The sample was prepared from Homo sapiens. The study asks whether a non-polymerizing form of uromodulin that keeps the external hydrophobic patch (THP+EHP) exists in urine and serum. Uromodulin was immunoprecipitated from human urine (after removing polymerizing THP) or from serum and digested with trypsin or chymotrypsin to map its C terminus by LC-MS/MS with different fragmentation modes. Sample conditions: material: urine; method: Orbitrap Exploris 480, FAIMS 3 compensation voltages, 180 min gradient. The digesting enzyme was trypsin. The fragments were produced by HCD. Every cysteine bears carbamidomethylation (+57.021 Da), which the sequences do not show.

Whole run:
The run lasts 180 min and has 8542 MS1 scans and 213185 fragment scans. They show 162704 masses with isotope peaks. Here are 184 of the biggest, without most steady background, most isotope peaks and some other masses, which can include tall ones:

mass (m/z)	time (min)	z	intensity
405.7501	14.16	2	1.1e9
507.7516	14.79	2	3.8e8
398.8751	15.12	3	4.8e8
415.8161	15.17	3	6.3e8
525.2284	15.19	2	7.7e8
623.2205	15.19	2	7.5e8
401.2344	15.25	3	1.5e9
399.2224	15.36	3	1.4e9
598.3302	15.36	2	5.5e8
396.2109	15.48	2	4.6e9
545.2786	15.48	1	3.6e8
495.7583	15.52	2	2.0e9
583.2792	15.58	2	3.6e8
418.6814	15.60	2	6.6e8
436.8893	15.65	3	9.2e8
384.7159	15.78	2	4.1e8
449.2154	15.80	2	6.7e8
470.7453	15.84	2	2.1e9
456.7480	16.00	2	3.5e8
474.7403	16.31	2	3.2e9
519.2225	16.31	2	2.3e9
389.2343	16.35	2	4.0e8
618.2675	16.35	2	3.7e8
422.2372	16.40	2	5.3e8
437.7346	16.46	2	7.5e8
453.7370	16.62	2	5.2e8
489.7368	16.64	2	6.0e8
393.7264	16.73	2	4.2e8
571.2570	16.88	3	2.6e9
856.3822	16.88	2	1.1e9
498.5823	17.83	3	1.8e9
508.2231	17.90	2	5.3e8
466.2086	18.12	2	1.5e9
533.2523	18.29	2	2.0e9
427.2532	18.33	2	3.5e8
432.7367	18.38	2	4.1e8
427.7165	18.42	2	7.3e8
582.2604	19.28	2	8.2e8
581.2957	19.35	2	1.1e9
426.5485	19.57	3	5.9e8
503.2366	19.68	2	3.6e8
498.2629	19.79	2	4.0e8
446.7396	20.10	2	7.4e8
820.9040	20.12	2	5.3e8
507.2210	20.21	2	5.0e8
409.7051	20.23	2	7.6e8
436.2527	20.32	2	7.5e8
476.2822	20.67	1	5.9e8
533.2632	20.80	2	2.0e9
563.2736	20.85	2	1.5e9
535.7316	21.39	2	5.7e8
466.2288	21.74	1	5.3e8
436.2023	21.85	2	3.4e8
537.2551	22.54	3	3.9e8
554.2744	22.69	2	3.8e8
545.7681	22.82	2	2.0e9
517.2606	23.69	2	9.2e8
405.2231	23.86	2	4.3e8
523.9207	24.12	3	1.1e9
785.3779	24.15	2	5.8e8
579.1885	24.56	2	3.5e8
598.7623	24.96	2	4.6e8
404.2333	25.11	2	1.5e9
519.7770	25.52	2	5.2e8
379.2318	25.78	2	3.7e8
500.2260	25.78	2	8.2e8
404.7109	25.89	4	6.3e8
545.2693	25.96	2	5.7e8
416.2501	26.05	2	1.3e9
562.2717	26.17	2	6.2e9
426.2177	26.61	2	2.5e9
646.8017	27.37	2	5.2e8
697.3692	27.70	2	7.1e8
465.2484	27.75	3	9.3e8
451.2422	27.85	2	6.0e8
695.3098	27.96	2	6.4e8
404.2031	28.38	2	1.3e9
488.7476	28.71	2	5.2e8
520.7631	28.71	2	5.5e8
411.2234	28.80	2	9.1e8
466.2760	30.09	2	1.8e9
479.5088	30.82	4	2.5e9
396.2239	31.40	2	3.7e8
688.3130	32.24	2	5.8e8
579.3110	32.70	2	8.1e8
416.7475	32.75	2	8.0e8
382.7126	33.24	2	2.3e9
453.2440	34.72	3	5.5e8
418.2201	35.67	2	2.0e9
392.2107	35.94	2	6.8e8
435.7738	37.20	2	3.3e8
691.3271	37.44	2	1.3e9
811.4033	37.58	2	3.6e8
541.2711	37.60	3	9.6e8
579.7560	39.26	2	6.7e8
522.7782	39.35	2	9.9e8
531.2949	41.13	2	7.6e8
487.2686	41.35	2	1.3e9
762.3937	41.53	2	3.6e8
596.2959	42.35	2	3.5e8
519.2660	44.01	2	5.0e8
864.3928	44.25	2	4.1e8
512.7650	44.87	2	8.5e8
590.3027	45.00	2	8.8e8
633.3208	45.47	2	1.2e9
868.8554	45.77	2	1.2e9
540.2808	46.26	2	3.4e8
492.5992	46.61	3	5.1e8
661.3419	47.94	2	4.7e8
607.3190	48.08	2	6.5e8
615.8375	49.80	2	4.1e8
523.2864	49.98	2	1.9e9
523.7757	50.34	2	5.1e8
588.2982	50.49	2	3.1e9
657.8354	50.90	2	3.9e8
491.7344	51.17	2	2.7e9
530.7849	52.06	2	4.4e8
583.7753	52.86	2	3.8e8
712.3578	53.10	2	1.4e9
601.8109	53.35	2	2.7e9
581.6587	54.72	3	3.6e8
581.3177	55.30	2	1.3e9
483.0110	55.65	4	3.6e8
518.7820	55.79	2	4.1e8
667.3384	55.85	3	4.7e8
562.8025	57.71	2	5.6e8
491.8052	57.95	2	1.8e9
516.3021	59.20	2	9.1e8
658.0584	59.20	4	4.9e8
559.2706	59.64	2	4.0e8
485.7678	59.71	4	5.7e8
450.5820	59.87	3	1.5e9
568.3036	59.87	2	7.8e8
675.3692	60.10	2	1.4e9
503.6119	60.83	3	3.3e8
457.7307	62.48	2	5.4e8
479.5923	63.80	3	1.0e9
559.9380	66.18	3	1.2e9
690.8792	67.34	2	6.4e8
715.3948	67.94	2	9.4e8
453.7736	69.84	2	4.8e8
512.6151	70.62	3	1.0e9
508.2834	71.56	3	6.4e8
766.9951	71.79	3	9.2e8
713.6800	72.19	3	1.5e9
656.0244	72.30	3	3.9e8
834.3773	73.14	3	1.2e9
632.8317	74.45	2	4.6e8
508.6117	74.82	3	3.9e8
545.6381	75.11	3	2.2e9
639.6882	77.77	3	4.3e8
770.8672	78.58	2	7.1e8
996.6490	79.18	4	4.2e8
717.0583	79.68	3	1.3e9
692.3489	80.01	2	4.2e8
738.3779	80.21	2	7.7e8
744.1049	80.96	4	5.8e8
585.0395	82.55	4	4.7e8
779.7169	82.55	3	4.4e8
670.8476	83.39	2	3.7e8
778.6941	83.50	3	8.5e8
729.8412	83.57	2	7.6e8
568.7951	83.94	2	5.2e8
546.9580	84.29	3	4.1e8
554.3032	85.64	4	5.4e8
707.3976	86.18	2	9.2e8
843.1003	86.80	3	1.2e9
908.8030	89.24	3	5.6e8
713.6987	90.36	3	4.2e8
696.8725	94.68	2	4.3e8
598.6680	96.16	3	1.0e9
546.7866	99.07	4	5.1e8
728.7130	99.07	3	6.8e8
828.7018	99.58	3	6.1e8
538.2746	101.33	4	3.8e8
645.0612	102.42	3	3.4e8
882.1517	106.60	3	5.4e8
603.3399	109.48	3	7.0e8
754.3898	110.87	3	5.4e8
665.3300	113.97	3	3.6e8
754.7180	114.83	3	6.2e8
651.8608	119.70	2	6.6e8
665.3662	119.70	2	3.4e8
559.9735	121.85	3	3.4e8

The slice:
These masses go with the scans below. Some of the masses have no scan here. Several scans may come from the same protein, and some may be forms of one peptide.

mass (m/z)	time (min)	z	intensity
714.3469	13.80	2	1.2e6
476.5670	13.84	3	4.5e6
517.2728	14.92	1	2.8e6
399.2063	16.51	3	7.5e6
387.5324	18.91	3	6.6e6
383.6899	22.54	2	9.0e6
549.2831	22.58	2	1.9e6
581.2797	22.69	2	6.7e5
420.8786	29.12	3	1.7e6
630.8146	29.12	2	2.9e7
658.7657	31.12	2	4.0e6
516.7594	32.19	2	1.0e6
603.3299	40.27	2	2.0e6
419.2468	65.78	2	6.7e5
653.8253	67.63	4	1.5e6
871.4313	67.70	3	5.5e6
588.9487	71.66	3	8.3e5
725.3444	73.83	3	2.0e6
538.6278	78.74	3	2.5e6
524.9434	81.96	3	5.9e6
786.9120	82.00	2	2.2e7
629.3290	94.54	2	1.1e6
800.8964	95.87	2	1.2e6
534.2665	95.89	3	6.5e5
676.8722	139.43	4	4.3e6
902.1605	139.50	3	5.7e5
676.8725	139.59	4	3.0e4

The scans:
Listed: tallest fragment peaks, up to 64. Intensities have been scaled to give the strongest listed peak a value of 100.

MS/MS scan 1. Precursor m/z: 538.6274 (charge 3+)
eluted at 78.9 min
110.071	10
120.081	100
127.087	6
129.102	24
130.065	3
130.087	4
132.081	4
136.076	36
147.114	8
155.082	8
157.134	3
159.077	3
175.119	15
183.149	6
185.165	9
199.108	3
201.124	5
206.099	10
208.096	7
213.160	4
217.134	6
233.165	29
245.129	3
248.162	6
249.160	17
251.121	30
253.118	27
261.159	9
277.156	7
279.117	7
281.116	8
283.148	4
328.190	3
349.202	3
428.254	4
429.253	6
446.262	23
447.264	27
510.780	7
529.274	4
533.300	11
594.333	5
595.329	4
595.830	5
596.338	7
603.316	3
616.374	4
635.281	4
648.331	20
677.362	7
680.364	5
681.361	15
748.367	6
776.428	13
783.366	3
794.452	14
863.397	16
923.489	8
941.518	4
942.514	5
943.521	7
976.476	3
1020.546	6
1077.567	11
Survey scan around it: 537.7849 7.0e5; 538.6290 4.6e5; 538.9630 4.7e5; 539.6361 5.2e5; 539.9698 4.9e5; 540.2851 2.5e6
Peak annotations:
  120.08 immonium F
  136.08 immonium Y
  233.17 a2
  648.33 y6
  249.16 int. LY-CO
  175.12 y1
  776.43 y7
  1077.57 y10
  533.30 y5
  261.16 b2
  923.49 y8
  155.08 int. GP
  510.78 y9²⁺
  677.36 y12²⁺
  277.16 int. LY
  217.13 int. PF-CO
  127.09 int. GP-CO
  1020.55 y9
  201.12 int. TV
  594.33 b5
  595.83 y11²⁺
  159.08 int. SA
  245.13 int. PF
Call: FLYLGPFKDSATVR
Certainty: very high, 99%
Source protein: Cadherin-6 (CDH6, P55285)

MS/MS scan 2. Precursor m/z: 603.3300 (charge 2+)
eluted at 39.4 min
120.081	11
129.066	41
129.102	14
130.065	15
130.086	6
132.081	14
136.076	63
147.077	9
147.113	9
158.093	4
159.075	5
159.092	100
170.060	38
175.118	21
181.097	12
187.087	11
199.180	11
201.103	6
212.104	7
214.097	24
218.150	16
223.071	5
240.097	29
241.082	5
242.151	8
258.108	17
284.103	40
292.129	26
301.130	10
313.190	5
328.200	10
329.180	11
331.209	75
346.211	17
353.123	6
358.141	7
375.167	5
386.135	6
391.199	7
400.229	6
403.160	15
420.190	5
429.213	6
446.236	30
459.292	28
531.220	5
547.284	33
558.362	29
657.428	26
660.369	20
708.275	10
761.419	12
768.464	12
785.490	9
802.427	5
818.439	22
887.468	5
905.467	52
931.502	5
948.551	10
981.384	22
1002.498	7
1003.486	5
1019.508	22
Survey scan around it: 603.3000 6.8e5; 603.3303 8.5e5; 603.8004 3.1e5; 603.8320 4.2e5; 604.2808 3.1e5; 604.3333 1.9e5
Peak annotations:
  136.08 immonium Y
  240.10 b2-H2O
  558.36 y5
  459.29 y4
  657.43 y6
  258.11 b2
  346.21 y3
  218.15 y2
  403.16 b3-H2O
  129.10 y1-H2O
  768.46 y7-NH3
  329.18 y3-NH3
  328.20 y3-H2O
  948.55 y8
  785.49 y7
  147.11 y1
  391.20 int. YQV
  130.09 y1-NH3
  531.22 b4-H2O
  420.19 int. QYQ
  241.08 b2-NH3
Call: EQYQVVIQAK
Certainty: very high, 99%
Source protein: Cadherin-6 (CDH6, P55285) (or a close relative)

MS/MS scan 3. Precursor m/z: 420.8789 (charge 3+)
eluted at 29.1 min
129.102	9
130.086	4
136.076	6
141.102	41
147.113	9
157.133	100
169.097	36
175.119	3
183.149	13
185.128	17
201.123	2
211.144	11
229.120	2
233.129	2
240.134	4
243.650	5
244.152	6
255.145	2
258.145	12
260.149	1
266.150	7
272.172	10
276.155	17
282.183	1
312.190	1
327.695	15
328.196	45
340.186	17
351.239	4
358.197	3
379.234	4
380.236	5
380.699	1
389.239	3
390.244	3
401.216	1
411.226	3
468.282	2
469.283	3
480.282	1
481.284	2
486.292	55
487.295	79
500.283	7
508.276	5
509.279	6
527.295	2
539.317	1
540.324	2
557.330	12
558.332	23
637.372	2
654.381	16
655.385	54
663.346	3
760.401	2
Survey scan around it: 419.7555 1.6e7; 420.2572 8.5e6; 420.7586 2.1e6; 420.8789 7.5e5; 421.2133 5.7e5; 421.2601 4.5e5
Peak annotations:
  272.17 y2
  500.28 y4
  136.08 immonium Y
  175.12 y1
  663.35 y5
  229.12 b2
  201.12 a2
  760.40 y6
  255.15 y2-NH3
  401.22 y3
  380.70 y6²⁺
Call: VEASNPYVEPR
Certainty: high, 90%
Source protein: Cadherin-6 (CDH6, P55285)

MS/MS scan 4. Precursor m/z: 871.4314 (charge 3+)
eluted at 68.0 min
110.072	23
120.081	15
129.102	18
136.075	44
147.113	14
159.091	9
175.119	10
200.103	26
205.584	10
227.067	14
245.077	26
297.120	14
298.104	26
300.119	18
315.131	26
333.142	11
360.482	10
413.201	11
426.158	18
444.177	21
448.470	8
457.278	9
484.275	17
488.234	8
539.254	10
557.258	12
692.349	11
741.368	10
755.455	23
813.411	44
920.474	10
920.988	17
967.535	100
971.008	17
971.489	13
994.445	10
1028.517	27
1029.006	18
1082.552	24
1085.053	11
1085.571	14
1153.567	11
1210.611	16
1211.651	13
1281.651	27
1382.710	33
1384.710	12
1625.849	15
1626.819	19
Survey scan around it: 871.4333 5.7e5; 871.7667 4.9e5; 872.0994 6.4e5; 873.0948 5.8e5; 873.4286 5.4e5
Peak annotations:
  967.54 y9
  813.41 y16²⁺
  1382.71 y13
  1028.52 y20²⁺
  1281.65 y12
  245.08 b2
  298.10 b3-H2O
  315.13 int. DAQ
  200.10 int. AQ
  1082.55 y10
  755.46 y7
  444.18 b4
  426.16 b4-H2O
  129.10 y1-H2O
  971.01 y19²⁺
  484.28 y9²⁺
  1210.61 y11
  1625.85 y16
  227.07 b2-H2O
  147.11 y1
  557.26 b5
  1085.05 y21²⁺
  920.47 y18²⁺
  539.25 b5-H2O
  457.28 y4
Call: EDAQIN[+0.9840]TTIGSVTAQDPDAARNPVK
Certainty: high, 90%
Source protein: Cadherin-6 (CDH6, P55285)

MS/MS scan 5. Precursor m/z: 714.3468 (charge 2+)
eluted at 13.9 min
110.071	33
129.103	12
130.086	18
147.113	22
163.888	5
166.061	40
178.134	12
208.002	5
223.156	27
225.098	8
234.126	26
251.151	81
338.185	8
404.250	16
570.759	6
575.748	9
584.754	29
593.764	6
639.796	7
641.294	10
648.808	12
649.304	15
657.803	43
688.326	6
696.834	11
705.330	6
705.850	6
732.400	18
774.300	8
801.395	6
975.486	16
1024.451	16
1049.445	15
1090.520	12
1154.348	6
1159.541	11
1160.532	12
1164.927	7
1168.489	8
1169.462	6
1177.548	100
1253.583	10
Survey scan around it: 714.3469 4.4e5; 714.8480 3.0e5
Peak annotations:
  1177.55 y11
  251.15 b2
  657.80 y12²⁺
  110.07 immonium H
  584.75 b11²⁺
  223.16 a2
  147.11 y1
  130.09 y1-NH3
  732.40 y7
  1024.45 b9
  404.25 y4
  975.49 y9
  649.30 y12-H2O²⁺+i
  129.10 y1-H2O
  1160.53 y11-NH3
  648.81 y12-H2O²⁺
  1090.52 y10
  1159.54 y11-H2O
  641.29 b12²⁺
  575.75 b11-H2O²⁺
  1168.49 b11
  225.10 int. HS
  338.19 b3
Call: LHSDQDRGDGSLK
Certainty: very high, 99%
Source protein: Cadherin-6 (CDH6, P55285)

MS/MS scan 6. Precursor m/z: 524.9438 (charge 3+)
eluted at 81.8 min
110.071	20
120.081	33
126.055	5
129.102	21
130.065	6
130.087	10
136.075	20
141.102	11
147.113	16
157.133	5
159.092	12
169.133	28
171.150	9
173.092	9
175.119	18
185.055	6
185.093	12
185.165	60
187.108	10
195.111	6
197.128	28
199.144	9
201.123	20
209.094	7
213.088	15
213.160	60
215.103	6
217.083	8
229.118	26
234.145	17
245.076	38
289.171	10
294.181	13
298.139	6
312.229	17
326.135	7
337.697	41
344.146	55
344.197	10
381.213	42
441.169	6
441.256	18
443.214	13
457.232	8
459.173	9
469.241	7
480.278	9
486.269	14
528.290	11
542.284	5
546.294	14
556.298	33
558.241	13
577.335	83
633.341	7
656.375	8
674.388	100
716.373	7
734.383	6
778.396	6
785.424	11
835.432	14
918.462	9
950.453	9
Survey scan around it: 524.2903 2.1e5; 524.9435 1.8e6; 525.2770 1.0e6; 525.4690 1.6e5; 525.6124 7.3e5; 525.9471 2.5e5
Peak annotations:
  674.39 y6
  577.34 y5
  185.17 a2
  213.16 b2
  344.15 int. VED
  381.21 y3
  337.70 y6²⁺
  245.08 int. ED
  120.08 immonium F
  556.30 b5
  197.13 int. PV
  169.13 int. PV-CO
  229.12 int. VE
  129.10 y1-H2O
  201.12 int. VE-CO
  234.15 y2
  312.23 b3
  147.11 y1
  294.18 int. PPV
  443.21 int. VVED
  785.42 y7-H2O
  289.17 y5²⁺
  344.20 int. PVF
  130.09 y1-NH3
  187.11 int. DV-CO
  459.17 int. EDVD
  171.15 int. VV-CO
  918.46 y8
  480.28 y4
  199.14 int. VV
  656.38 y6-H2O
  217.08 int. ED-CO
  326.14 int. VED-H2O
  195.11 int. PP
  215.10 int. DV
Call: IVVEDVDEPPVFSK
Certainty: very high, 99%
Source protein: Cadherin-6 (CDH6, P55285)

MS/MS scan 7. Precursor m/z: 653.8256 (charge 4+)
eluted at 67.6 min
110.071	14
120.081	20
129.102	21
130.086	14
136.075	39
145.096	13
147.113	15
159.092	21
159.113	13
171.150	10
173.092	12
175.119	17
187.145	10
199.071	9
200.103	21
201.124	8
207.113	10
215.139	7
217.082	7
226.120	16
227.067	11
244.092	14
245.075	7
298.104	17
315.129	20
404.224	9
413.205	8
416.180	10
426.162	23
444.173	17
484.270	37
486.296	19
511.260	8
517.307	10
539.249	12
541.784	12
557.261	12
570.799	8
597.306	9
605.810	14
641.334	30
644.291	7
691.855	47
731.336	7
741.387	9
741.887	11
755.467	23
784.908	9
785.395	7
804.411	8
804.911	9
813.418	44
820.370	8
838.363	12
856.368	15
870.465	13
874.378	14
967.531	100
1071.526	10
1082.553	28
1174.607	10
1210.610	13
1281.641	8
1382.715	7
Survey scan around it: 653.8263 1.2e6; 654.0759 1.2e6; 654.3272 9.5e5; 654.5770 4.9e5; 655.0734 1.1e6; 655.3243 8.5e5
The same neutral mass as scan 4, at another charge and at about the same time. Shared peaks include that scan's y7, y9, y9²⁺, y10, y11, y12, y13 and y16²⁺.
Peak annotations:
  967.53 y9
  691.86 y13²⁺
  813.42 y16²⁺
  484.27 y9²⁺
  641.33 y12²⁺
  1082.55 y10
  426.16 b4-H2O
  755.47 y7
  129.10 y1-H2O
  200.10 int. AQ
  315.13 int. DAQ
  444.17 b4
  298.10 b3-H2O
  856.37 b8-H2O
  147.11 y1
  605.81 y11²⁺
  874.38 b8
  130.09 y1-NH3
  244.09 int. QD
  870.47 y8
  145.10 int. TA-CO
  1210.61 y11
  541.78 y10²⁺
  173.09 int. TA
  539.25 b5-H2O
  557.26 b5
  227.07 b2-H2O
  741.89 y14²⁺+i
  187.15 int. TI-CO
  416.18 a4
  784.91 y15²⁺
  597.31 y11-NH3²⁺
  804.91 y16-NH3²⁺
  741.39 y14²⁺
  804.41 y16-H2O²⁺
  511.26 int. PDAAR
  201.12 int. VT
  1281.64 y12
  215.14 int. TI
  217.08 a2
  245.08 b2
  1382.72 y13
Call: EDAQIN[+0.9840]TTIGSVTAQDPDAARNPVK
Certainty: high, 90%
Source protein: Cadherin-6 (CDH6, P55285)

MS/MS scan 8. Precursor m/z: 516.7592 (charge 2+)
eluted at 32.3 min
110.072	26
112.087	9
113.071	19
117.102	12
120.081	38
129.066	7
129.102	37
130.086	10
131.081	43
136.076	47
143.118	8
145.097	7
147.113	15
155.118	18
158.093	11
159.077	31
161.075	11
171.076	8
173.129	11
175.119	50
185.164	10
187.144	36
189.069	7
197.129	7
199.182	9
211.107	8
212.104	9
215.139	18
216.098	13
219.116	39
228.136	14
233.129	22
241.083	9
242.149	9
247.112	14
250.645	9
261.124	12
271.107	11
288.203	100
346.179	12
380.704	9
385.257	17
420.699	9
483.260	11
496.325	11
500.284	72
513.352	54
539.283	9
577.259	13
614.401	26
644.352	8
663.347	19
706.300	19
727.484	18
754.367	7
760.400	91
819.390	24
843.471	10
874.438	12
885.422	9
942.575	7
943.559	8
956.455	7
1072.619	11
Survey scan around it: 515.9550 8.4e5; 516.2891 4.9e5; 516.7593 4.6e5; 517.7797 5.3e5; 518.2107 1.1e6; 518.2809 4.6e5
Relative to scan 3, this peptide measures about 228.11 Da lighter. Shared peaks include scan 3's y1, y4, y5, y6 and y6²⁺.
Peak annotations:
  760.40 y6
  500.28 y4
  175.12 y1
  136.08 immonium Y
  131.08 a2
  159.08 b2
  663.35 y5
  874.44 y7
  483.26 y4-NH3
  158.09 y1-NH3
  380.70 y6²⁺
  112.09 immonium R-NH3
  250.65 y4²⁺
Call: ASNPYVEPR
Certainty: very high, 98%
Source protein: Cadherin-6 (CDH6, P55285)

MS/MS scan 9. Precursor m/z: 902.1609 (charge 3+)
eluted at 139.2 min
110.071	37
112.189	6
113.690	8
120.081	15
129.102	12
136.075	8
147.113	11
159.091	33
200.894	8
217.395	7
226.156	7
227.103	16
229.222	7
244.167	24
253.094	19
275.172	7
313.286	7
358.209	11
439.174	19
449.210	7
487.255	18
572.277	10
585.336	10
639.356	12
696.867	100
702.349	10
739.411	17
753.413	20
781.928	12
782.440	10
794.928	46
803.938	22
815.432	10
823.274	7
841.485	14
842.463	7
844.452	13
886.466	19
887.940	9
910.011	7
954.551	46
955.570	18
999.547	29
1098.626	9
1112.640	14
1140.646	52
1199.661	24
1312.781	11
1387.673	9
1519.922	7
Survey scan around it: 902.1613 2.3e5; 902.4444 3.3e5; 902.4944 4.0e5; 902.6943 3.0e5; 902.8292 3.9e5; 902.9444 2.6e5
Peak annotations:
  696.87 b11²⁺
  1140.65 b9
  794.93 b13-H2O²⁺
  954.55 b8
  110.07 immonium H
  159.09 immonium W
  999.55 y9
  244.17 y2
  1199.66 y11
  803.94 b13²⁺
  753.41 b12²⁺
  253.09 int. HN[+0.9840]
  886.47 y8
  439.17 int. WHN[+0.9840]
  841.49 b7
  844.45 b14-H2O²⁺
  129.10 y1-H2O
  639.36 b10²⁺
  147.11 y1
  358.21 y3
  815.43 y7
  585.34 y5
  1098.63 y10
  910.01 b15²⁺
  226.16 y2-H2O
Call: LLDRETLLWHN[+0.9840]ITVIATEINNPK
Certainty: very high, 99%
Source protein: Cadherin-6 (CDH6, P55285)

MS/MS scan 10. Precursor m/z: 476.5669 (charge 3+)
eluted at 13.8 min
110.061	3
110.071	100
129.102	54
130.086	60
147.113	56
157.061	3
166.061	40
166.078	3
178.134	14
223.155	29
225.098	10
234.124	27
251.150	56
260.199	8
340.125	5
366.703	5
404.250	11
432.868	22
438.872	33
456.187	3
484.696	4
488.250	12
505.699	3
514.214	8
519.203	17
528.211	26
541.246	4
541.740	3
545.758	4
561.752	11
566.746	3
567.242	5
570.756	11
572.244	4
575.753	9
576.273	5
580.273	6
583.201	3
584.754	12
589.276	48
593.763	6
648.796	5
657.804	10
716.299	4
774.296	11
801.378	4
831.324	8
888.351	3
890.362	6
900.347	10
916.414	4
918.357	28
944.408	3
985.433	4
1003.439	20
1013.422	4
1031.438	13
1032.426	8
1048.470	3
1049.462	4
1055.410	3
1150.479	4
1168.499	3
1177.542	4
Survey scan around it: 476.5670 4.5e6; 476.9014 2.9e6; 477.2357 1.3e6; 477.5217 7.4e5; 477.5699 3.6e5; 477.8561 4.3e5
The same neutral mass as scan 5, in a different charge state and at about the same time. Recurring here: scan 5's b2, b11, b11²⁺, y1, y4, y11 and y12²⁺.
Peak annotations:
  110.07 immonium H
  130.09 y1-NH3
  147.11 y1
  251.15 b2
  129.10 y1-H2O
  589.28 y11²⁺
  438.87 y12³⁺
  223.16 a2
  488.25 y9²⁺
  584.75 b11²⁺
  404.25 y4
  657.80 y12²⁺
  225.10 int. HS
  575.75 b11-H2O²⁺
  260.20 y2
  580.27 y11-H2O²⁺
  366.70 y7²⁺
  648.80 y12-H2O²⁺
  340.13 int. HSD
  545.76 y10²⁺
  1177.54 y11
  1150.48 b11-H2O
  1168.50 b11
Call: LHSDQDRGDGSLK
Certainty: very high, 99%
Source protein: Cadherin-6 (CDH6, P55285)

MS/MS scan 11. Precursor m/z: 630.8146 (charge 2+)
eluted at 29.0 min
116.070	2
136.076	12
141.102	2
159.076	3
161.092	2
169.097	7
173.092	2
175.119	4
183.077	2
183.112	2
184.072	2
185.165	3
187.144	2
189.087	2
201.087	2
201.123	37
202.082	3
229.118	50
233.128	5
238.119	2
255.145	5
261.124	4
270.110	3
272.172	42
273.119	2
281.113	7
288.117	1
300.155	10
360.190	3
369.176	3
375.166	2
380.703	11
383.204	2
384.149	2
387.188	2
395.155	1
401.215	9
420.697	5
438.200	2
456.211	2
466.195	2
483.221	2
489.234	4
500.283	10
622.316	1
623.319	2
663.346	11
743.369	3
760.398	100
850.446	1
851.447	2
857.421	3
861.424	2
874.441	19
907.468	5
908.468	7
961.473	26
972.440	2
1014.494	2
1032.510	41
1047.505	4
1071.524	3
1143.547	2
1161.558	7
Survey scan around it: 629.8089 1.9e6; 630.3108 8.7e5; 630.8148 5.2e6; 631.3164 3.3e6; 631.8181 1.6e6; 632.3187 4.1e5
Same neutral mass as scan 3, in a different charge state and at about the same time. Shared peaks include scan 3's b2, y1, y2, y3, y4, y5, y6 and y6²⁺.
Peak annotations:
  760.40 y6
  229.12 b2
  272.17 y2
  1032.51 y9
  201.12 a2
  961.47 y8
  874.44 y7
  136.08 immonium Y
  380.70 y6²⁺
  663.35 y5
  300.16 b3
  500.28 y4
  401.22 y3
  1161.56 y10
  233.13 int. PY-CO
  255.15 y2-NH3
  175.12 y1
  261.12 int. PY
  489.23 int. PYVE
  369.18 b4-H2O
  202.08 int. SN
  743.37 y6-NH3
  159.08 int. AS
  270.11 int. EAS-H2O
  360.19 int. PYV
  857.42 y7-NH3
  1143.55 y10-H2O
  273.12 int. ASN
  201.09 int. EA
  387.19 b4
  183.08 int. EA-H2O
  173.09 int. EA-CO
  972.44 b9-NH3
  184.07 int. SN-H2O
  1014.49 y9-H2O
  483.22 b5-H2O
  383.20 y3-H2O
  375.17 int. NPY
  288.12 int. EAS
Call: VEASNPYVEPR
Certainty: very high, 99%
Source protein: Cadherin-6 (CDH6, P55285)

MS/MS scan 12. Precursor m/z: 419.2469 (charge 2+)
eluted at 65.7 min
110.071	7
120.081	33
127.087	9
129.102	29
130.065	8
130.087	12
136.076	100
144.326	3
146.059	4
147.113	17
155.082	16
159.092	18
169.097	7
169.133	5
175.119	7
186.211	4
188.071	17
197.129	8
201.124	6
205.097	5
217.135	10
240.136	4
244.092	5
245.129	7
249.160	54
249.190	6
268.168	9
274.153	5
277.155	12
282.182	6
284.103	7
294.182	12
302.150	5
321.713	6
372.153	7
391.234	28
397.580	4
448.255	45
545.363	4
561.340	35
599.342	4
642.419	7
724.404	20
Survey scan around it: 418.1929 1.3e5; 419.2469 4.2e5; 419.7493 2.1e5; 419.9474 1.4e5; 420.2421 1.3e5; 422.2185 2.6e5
Peak annotations:
  136.08 immonium Y
  249.16 a2
  448.26 y4
  561.34 y5
  120.08 immonium F
  129.10 y1-H2O
  391.23 y3
  724.40 y6
  147.11 y1
  155.08 int. GP
  130.09 y1-NH3
  294.18 y2
  277.16 b2
  217.14 int. PF-CO
  127.09 int. GP-CO
  245.13 int. PF
  302.15 int. GPF
Call: LYLGPFK
Certainty: very high, 99%
Source protein: Cadherin-6 (CDH6, P55285)

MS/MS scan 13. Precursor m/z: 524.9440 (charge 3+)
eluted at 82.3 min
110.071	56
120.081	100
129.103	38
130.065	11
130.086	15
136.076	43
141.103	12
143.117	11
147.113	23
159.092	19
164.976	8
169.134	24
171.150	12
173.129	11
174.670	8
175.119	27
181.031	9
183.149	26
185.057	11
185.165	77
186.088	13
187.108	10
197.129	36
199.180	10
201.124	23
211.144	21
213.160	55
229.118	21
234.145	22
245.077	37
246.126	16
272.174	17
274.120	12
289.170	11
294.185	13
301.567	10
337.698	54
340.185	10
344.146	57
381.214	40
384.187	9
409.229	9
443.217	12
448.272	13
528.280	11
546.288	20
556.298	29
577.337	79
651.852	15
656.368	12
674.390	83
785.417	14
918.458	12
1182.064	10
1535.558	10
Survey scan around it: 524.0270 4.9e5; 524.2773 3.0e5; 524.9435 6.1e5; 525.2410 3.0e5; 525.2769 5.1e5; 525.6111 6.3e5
The same precursor as scan 6. The peaks in common include that scan's y1, y2, y3, y5, y5²⁺, y6, y6²⁺ and y8.
Peak annotations:
  120.08 immonium F
  674.39 y6
  577.34 y5
  185.17 a2
  344.15 int. VED
  213.16 b2
  337.70 y6²⁺
  381.21 y3
  129.10 y1-H2O
  245.08 int. ED
  197.13 int. PV
  556.30 b5
  169.13 int. PV-CO
  147.11 y1
  201.12 int. VE-CO
  234.15 y2
  229.12 int. VE
  130.09 y1-NH3
  785.42 y7-H2O
  918.46 y8
  443.22 int. VVED
  528.28 int. PPVFS
  289.17 y5²⁺
Call: IVVEDVDEPPVFSK
Certainty: very high, 99%
Source protein: Cadherin-6 (CDH6, P55285)

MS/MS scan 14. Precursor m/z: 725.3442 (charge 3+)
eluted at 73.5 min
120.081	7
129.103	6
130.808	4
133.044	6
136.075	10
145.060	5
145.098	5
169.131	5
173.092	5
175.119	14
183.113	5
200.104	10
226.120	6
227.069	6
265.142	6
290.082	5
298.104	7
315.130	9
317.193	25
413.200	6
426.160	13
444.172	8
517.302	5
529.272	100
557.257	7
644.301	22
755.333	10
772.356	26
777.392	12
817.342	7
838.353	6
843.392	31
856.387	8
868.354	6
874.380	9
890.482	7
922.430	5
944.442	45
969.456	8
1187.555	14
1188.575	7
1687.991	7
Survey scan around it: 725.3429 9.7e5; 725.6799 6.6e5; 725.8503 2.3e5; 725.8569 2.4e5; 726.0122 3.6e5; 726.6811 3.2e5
Relative to scan 4, the neutral mass is about 438.26 Da lighter. The peaks in common include that scan's b4 and b5. Shifted by that mass, divided by the ion's charge: that scan's y7 to 317.19 (y3 here), y9 to 529.27 (y5 here), y9²⁺ to 265.14 (y5²⁺ here), y10 to 644.30 (y6 here), y11 to 772.36 (y7 here).
Peak annotations:
  529.27 y5
  944.44 y9
  843.39 y8
  772.36 y7
  317.19 y3
  644.30 y6
  1187.56 y12
  175.12 y1
  426.16 b4-H2O
  200.10 int. AQ
  315.13 int. DAQ
  874.38 b8
  444.17 b4
  969.46 b9-H2O
  557.26 b5
  298.10 b3-H2O
  227.07 b2-H2O
  413.20 y8-H2O²⁺
  265.14 y5²⁺
  145.06 int. GS
  145.10 int. TA-CO
  173.09 int. TA
Call: EDAQIN[+0.9840]TTIGSVTAQDPDAAR
Certainty: high, 90%
Source protein: Cadherin-6 (CDH6, P55285)

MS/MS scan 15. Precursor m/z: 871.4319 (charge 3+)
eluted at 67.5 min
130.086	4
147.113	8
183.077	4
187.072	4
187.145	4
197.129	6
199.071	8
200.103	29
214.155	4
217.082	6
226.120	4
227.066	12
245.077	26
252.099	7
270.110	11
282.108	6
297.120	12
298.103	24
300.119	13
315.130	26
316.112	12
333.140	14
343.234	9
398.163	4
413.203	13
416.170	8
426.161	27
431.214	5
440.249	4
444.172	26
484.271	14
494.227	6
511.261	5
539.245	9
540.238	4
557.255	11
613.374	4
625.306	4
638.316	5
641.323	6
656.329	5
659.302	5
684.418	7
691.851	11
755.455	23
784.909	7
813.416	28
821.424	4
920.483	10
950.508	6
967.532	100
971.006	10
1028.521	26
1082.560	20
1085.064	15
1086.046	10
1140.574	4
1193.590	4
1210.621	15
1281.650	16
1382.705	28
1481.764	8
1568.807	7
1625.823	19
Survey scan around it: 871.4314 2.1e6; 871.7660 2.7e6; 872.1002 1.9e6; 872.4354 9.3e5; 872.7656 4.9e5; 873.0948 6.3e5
The same neutral mass as scan 7, in a different charge state and at about the same time. Shared peaks include scan 7's y10, y11, y12, y12²⁺, y13, y13²⁺, y15²⁺ and y16²⁺.
Peak annotations:
  967.53 y9
  200.10 int. AQ
  1382.71 y13
  813.42 y16²⁺
  426.16 b4-H2O
  315.13 int. DAQ
  1028.52 y20²⁺
  245.08 b2
  444.17 b4
  298.10 b3-H2O
  755.46 y7
  1082.56 y10
  1625.82 y16
  1281.65 y12
  1210.62 y11
  1085.06 y21²⁺
  484.27 y9²⁺
  227.07 b2-H2O
  316.11 b3
  557.26 b5
  691.85 y13²⁺
  971.01 y19²⁺
  920.48 y18²⁺
  343.23 y3
  539.25 b5-H2O
  147.11 y1
  1481.76 y14
  784.91 y15²⁺
  1568.81 y15
  684.42 y6
  217.08 a2
  197.13 int. PV
  641.32 y12²⁺
  950.51 y9-NH3
  511.26 int. PDAAR
  431.21 int. IN[+0.9840]TT
  613.37 y5
  187.07 int. DA
  440.25 y4-NH3
  1140.57 y22-NH3²⁺
  130.09 y1-NH3
  625.31 int. PDAARN
  540.24 b5-NH3
  1193.59 y11-NH3
Call: EDAQIN[+0.9840]TTIGSVTAQDPDAARNPVK
Certainty: high, 90%
Source protein: Cadherin-6 (CDH6, P55285)

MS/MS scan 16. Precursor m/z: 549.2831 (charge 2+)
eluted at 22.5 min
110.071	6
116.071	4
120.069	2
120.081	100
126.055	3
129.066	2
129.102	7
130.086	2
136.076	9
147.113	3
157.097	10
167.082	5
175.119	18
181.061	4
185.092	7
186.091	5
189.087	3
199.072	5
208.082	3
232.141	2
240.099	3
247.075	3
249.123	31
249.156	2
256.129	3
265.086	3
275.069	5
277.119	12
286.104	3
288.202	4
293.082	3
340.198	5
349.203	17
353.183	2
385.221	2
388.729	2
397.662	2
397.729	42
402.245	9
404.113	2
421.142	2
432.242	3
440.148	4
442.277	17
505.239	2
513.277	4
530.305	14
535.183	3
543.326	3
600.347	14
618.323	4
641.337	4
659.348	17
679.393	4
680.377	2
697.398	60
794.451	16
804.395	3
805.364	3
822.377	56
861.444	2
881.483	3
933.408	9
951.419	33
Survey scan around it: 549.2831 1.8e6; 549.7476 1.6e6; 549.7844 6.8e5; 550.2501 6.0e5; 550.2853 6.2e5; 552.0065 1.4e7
Peak annotations:
  697.40 y7
  397.73 y8²⁺
  175.12 y1
  442.28 y4
  349.20 y7²⁺
  794.45 y8
  600.35 y6
  199.07 b2-H2O
  340.20 y7-H2O²⁺
  679.39 y7-H2O
  189.09 a2
  881.48 y9
  543.33 y5
  286.10 b3-H2O
  432.24 y9-H2O²⁺
  256.13 int. PGT
  232.14 y2
  388.73 y8-H2O²⁺
  680.38 y7-NH3
  353.18 int. PPGT
Call: ESSPPGTPIGR
Certainty: very high, 99%
Source protein: Cadherin-6 (CDH6, P55285)

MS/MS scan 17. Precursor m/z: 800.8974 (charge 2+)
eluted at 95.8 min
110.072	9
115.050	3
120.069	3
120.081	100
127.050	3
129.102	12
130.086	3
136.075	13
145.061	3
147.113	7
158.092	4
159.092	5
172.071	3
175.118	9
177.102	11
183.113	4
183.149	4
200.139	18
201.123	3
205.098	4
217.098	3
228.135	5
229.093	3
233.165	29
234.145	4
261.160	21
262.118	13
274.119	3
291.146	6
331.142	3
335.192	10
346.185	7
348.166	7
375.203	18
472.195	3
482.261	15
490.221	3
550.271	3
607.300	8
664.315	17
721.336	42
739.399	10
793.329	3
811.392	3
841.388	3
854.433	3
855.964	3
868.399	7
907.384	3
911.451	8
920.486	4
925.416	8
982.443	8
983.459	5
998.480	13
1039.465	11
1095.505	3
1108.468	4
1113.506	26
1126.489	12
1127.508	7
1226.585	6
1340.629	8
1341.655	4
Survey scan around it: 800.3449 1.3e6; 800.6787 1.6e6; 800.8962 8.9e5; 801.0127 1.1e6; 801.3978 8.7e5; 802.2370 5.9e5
Peak annotations:
  120.08 immonium F
  233.17 a2
  1113.51 y11
  261.16 b2
  200.14 int. NI-CO
  375.20 b3
  482.26 y4
  998.48 y10
  262.12 int. FN
  129.10 y1-H2O
  739.40 y7
  335.19 y3
  911.45 y9
  1340.63 y13
  147.11 y1
  1226.59 y12
  228.14 int. NI
  234.15 y2
  183.11 int. SI-H2O
  1095.51 y11-H2O
  854.43 y8
  145.06 int. SG
  130.09 y1-NH3
  127.05 int. SG-H2O
  201.12 int. SI
Call: IFNIDSGN[+0.9840]GSIFTSK
Certainty: very high, 99%
Source protein: Cadherin-6 (CDH6, P55285)

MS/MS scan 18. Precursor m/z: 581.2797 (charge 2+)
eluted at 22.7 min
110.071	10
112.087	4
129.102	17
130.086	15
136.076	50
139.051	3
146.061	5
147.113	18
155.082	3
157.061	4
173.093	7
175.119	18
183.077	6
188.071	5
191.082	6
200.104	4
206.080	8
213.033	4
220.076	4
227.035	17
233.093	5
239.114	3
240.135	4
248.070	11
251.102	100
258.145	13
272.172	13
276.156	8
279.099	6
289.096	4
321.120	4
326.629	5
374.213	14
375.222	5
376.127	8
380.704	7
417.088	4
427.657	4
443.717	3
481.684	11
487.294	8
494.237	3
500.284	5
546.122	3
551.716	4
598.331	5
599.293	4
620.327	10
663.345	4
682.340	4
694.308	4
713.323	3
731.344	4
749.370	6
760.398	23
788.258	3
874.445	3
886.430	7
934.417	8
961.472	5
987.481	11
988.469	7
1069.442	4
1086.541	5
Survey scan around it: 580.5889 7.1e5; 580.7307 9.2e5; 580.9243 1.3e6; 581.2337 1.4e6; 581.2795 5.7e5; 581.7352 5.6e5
Relative to scan 11, this peptide measures about 99.07 Da lighter. Recurring here: scan 11's y1, y2, y4, y5, y6, y6²⁺, y7 and y8.
Peak annotations:
  136.08 immonium Y
  760.40 y6
  175.12 y1
  272.17 y2
  380.70 y6²⁺
  173.09 a2
  183.08 b2-H2O
  500.28 y4
  961.47 y8
  663.35 y5
  112.09 immonium R-NH3
  874.45 y7
Call: EASNPYVEPR
Certainty: very high, 99%
Source protein: Cadherin-6 (CDH6, P55285)

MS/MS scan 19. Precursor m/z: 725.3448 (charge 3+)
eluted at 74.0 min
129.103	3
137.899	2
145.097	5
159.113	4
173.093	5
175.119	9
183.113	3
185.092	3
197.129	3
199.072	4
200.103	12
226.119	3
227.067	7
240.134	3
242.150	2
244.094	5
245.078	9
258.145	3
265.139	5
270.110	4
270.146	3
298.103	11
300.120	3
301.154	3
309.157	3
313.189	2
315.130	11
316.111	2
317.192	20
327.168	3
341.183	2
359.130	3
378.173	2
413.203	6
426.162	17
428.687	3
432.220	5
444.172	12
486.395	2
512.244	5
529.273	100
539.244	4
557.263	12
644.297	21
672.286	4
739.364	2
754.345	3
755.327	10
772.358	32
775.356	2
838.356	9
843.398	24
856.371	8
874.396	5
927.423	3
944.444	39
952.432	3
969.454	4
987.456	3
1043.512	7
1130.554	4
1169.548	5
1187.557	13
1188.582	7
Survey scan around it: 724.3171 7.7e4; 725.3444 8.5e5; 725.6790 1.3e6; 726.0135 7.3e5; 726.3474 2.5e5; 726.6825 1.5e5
The same precursor as scan 14. The peaks in common include scan 14's y3, y5, y5²⁺, y6, y7, y8, y9 and y12.
Peak annotations:
  529.27 y5
  944.44 y9
  772.36 y7
  843.40 y8
  644.30 y6
  317.19 y3
  426.16 b4-H2O
  1187.56 y12
  557.26 b5
  200.10 int. AQ
  444.17 b4
  298.10 b3-H2O
  315.13 int. DAQ
  755.33 b7-H2O
  245.08 b2
  175.12 y1
  856.37 b8-H2O
  227.07 b2-H2O
  1043.51 y10
  413.20 y8-H2O²⁺
  145.10 int. TA-CO
  173.09 int. TA
  432.22 y4
  244.09 int. QD
  265.14 y5²⁺
  512.24 y5-NH3
  1169.55 y12-H2O
  874.40 b8
  539.24 b5-H2O
  672.29 b6
  1130.55 y11
  969.45 b9-H2O
  240.13 int. IGS-H2O
  258.15 int. IGS
  927.42 y9-NH3
  987.46 b9
  754.35 y7-H2O
  378.17 y7-NH3²⁺
  313.19 int. AQI
  242.15 int. QI
  316.11 b3
Call: EDAQIN[+0.9840]TTIGSVTAQDPDAAR
Certainty: very high, 98%
Source protein: Cadherin-6 (CDH6, P55285)

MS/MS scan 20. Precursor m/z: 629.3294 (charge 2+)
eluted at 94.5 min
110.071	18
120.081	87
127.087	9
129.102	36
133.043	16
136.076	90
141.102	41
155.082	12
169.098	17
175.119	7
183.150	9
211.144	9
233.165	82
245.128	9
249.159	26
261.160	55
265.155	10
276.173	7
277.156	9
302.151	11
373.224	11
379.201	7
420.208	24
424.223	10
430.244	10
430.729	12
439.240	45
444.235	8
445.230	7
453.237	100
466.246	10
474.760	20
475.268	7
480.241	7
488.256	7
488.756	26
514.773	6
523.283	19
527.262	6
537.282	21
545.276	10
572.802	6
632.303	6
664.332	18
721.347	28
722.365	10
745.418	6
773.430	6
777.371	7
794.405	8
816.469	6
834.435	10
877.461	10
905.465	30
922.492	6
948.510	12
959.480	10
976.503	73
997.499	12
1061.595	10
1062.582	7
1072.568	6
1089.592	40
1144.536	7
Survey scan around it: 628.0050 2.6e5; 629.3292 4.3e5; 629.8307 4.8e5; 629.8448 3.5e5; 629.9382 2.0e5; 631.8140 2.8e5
Relative to scan 1, this peptide measures about 356.22 Da lighter. Shared peaks include that scan's b2. Moved by the same mass: that scan's y7 to 420.21 (y4 here), y9 to 664.33 (y6 here), y10 to 721.35 (y7 here).
Peak annotations:
  136.08 immonium Y
  120.08 immonium F
  233.17 a2
  261.16 b2
  721.35 y7
  420.21 y4
  664.33 y6
  997.50 y9
  302.15 int. GPF
  373.22 int. PFK
  834.44 y8
  430.24 int. GPFK
  424.22 b3
  475.27 b8-NH3²⁺
Call: FLYLGPFKDSA
Certainty: very high, 99%
Source protein: Cadherin-6 (CDH6, P55285)

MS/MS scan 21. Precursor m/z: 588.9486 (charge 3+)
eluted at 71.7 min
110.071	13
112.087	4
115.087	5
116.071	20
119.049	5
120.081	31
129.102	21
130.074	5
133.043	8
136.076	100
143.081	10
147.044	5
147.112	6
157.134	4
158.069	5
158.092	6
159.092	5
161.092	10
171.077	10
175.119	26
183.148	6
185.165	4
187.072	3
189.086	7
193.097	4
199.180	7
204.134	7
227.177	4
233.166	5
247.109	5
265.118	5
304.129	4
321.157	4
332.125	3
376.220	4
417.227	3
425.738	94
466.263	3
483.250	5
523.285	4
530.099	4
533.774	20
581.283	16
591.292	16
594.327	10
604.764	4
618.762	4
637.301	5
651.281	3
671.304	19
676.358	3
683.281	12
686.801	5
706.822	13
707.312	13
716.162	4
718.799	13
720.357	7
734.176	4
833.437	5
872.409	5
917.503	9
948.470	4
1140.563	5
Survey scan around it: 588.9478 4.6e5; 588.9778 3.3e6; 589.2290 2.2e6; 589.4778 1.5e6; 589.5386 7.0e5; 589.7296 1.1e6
Peak annotations:
  136.08 immonium Y
  129.10 y1-H2O
  594.33 y5
  204.13 y2
  199.18 a2
  147.11 y1
  872.41 y7
  227.18 b2
  466.26 y4
Call: LLEEYTGSDYQYVGK
Certainty: moderate, 75%
Source protein: Cadherin-6 (CDH6, P55285) (or a close relative), if the peptide is right

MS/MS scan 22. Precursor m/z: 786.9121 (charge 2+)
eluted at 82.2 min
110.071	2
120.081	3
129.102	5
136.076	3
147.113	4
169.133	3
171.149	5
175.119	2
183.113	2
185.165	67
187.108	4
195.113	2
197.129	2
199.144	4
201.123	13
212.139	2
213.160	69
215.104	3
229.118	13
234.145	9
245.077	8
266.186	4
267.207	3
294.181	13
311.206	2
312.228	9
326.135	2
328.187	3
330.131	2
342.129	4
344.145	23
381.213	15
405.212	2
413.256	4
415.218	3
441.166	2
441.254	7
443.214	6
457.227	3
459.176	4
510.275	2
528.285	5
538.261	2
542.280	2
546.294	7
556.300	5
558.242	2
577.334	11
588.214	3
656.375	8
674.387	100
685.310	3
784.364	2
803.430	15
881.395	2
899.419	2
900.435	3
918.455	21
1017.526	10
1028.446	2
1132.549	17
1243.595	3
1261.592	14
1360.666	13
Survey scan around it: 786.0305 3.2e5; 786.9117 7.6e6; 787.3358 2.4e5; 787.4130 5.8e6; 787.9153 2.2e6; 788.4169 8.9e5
The same neutral mass as scan 6, in a different charge state and at about the same time. Recurring here: that scan's b3, b5, y1, y2, y3, y5, y6 and y8.
Peak annotations:
  674.39 y6
  213.16 b2
  185.17 a2
  344.15 int. VED
  918.46 y8
  1132.55 y10
  381.21 y3
  803.43 y7
  1261.59 y11
  229.12 int. VE
  294.18 int. PPV
  1360.67 y12
  201.12 int. VE-CO
  577.33 y5
  1017.53 y9
  234.15 y2
  312.23 b3
  245.08 int. ED
  656.38 y6-H2O
  443.21 int. VVED
  171.15 int. VV-CO
  556.30 b5
  528.29 int. PPVFS
  129.10 y1-H2O
  199.14 int. VV
  342.13 int. DEP
  187.11 int. DV-CO
  147.11 y1
  1243.60 y11-H2O
  328.19 int. VVE
  169.13 int. PV-CO
  120.08 immonium F
  215.10 int. DV
  330.13 int. DVD
  326.14 int. VED-H2O
  195.11 int. PP
  197.13 int. PV
Call: IVVEDVDEPPVFSK
Certainty: very high, 99%
Source protein: Cadherin-6 (CDH6, P55285)

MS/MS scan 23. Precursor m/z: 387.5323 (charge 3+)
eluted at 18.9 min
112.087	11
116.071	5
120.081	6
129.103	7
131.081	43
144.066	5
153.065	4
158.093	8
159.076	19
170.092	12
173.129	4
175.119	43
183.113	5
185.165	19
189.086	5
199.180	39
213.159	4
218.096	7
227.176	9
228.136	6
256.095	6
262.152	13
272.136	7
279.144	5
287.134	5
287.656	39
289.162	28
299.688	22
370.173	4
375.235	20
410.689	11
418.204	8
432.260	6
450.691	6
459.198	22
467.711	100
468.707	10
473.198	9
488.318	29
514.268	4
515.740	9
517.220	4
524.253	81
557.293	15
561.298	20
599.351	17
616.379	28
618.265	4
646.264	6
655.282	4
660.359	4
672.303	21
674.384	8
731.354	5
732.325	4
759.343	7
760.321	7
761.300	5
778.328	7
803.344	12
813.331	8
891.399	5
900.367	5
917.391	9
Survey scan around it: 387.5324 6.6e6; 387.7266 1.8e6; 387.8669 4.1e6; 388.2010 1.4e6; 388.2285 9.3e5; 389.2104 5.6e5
Peak annotations:
  467.71 y7²⁺
  524.25 y8²⁺
  175.12 y1
  287.66 y4²⁺
  199.18 a2
  289.16 y2
  459.20 y7-NH3²⁺
  672.30 y5-NH3
  803.34 y6-NH3
  410.69 y6²⁺
  112.09 immonium R-NH3
  917.39 y7-NH3
  227.18 b2
  515.74 y8-NH3²⁺
  418.20 y3
  158.09 y1-NH3
  272.14 y2-NH3
  228.14 int. LN
  279.14 y4-NH3²⁺
  517.22 int. NMDR
Call: LLNMDRENR
Certainty: very high, 99%
Source protein: Cadherin-6 (CDH6, P55285)

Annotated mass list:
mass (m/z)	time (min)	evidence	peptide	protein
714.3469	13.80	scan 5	LHSDQDRGDGSLK	CDH6
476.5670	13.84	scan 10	LHSDQDRGDGSLK	CDH6
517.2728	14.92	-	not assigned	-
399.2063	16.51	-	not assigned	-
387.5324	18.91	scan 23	LLNMDRENR	CDH6
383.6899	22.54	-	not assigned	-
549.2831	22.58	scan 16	ESSPPGTPIGR	CDH6
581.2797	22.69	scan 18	EASNPYVEPR	CDH6
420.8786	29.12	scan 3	VEASNPYVEPR	CDH6
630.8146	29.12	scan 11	VEASNPYVEPR	CDH6
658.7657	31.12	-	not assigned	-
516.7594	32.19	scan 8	ASNPYVEPR	CDH6
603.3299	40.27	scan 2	EQYQVVIQAK	CDH6 (or a close relative)
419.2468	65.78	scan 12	LYLGPFK	CDH6
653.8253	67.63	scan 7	EDAQIN[+0.9840]TTIGSVTAQDPDAARNPVK	CDH6
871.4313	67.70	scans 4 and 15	EDAQIN[+0.9840]TTIGSVTAQDPDAARNPVK	CDH6
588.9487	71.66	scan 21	LLEEYTGSDYQYVGK (uncertain)	CDH6 (or a close relative), if the peptide is right
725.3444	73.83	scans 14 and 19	EDAQIN[+0.9840]TTIGSVTAQDPDAAR	CDH6
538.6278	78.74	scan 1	FLYLGPFKDSATVR	CDH6
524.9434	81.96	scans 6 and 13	IVVEDVDEPPVFSK	CDH6
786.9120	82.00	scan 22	IVVEDVDEPPVFSK	CDH6
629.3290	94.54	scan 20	FLYLGPFKDSA	CDH6
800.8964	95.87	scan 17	IFNIDSGN[+0.9840]GSIFTSK	CDH6
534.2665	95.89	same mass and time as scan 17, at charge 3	IFNIDSGN[+0.9840]GSIFTSK	CDH6
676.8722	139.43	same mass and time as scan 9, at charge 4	LLDRETLLWHN[+0.9840]ITVIATEINNPK	CDH6
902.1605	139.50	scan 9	LLDRETLLWHN[+0.9840]ITVIATEINNPK	CDH6
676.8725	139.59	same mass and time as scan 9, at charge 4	LLDRETLLWHN[+0.9840]ITVIATEINNPK	CDH6

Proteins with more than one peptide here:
- Scans 1, 2, 3, 4, 5, 6, 7, 8, 9, 10, 11, 12, 13, 14, 15, 16, 17, 18, 19, 20, 22 and 23: 15 peptides of Cadherin-6 (CDH6, P55285). These scans cover residues 77-89, 221-239, 279-289, 347-385, 394-418 and 430-467 of its 790 residues. 1 of the peptides could also come from a close relative. Scan 21 may belong here too.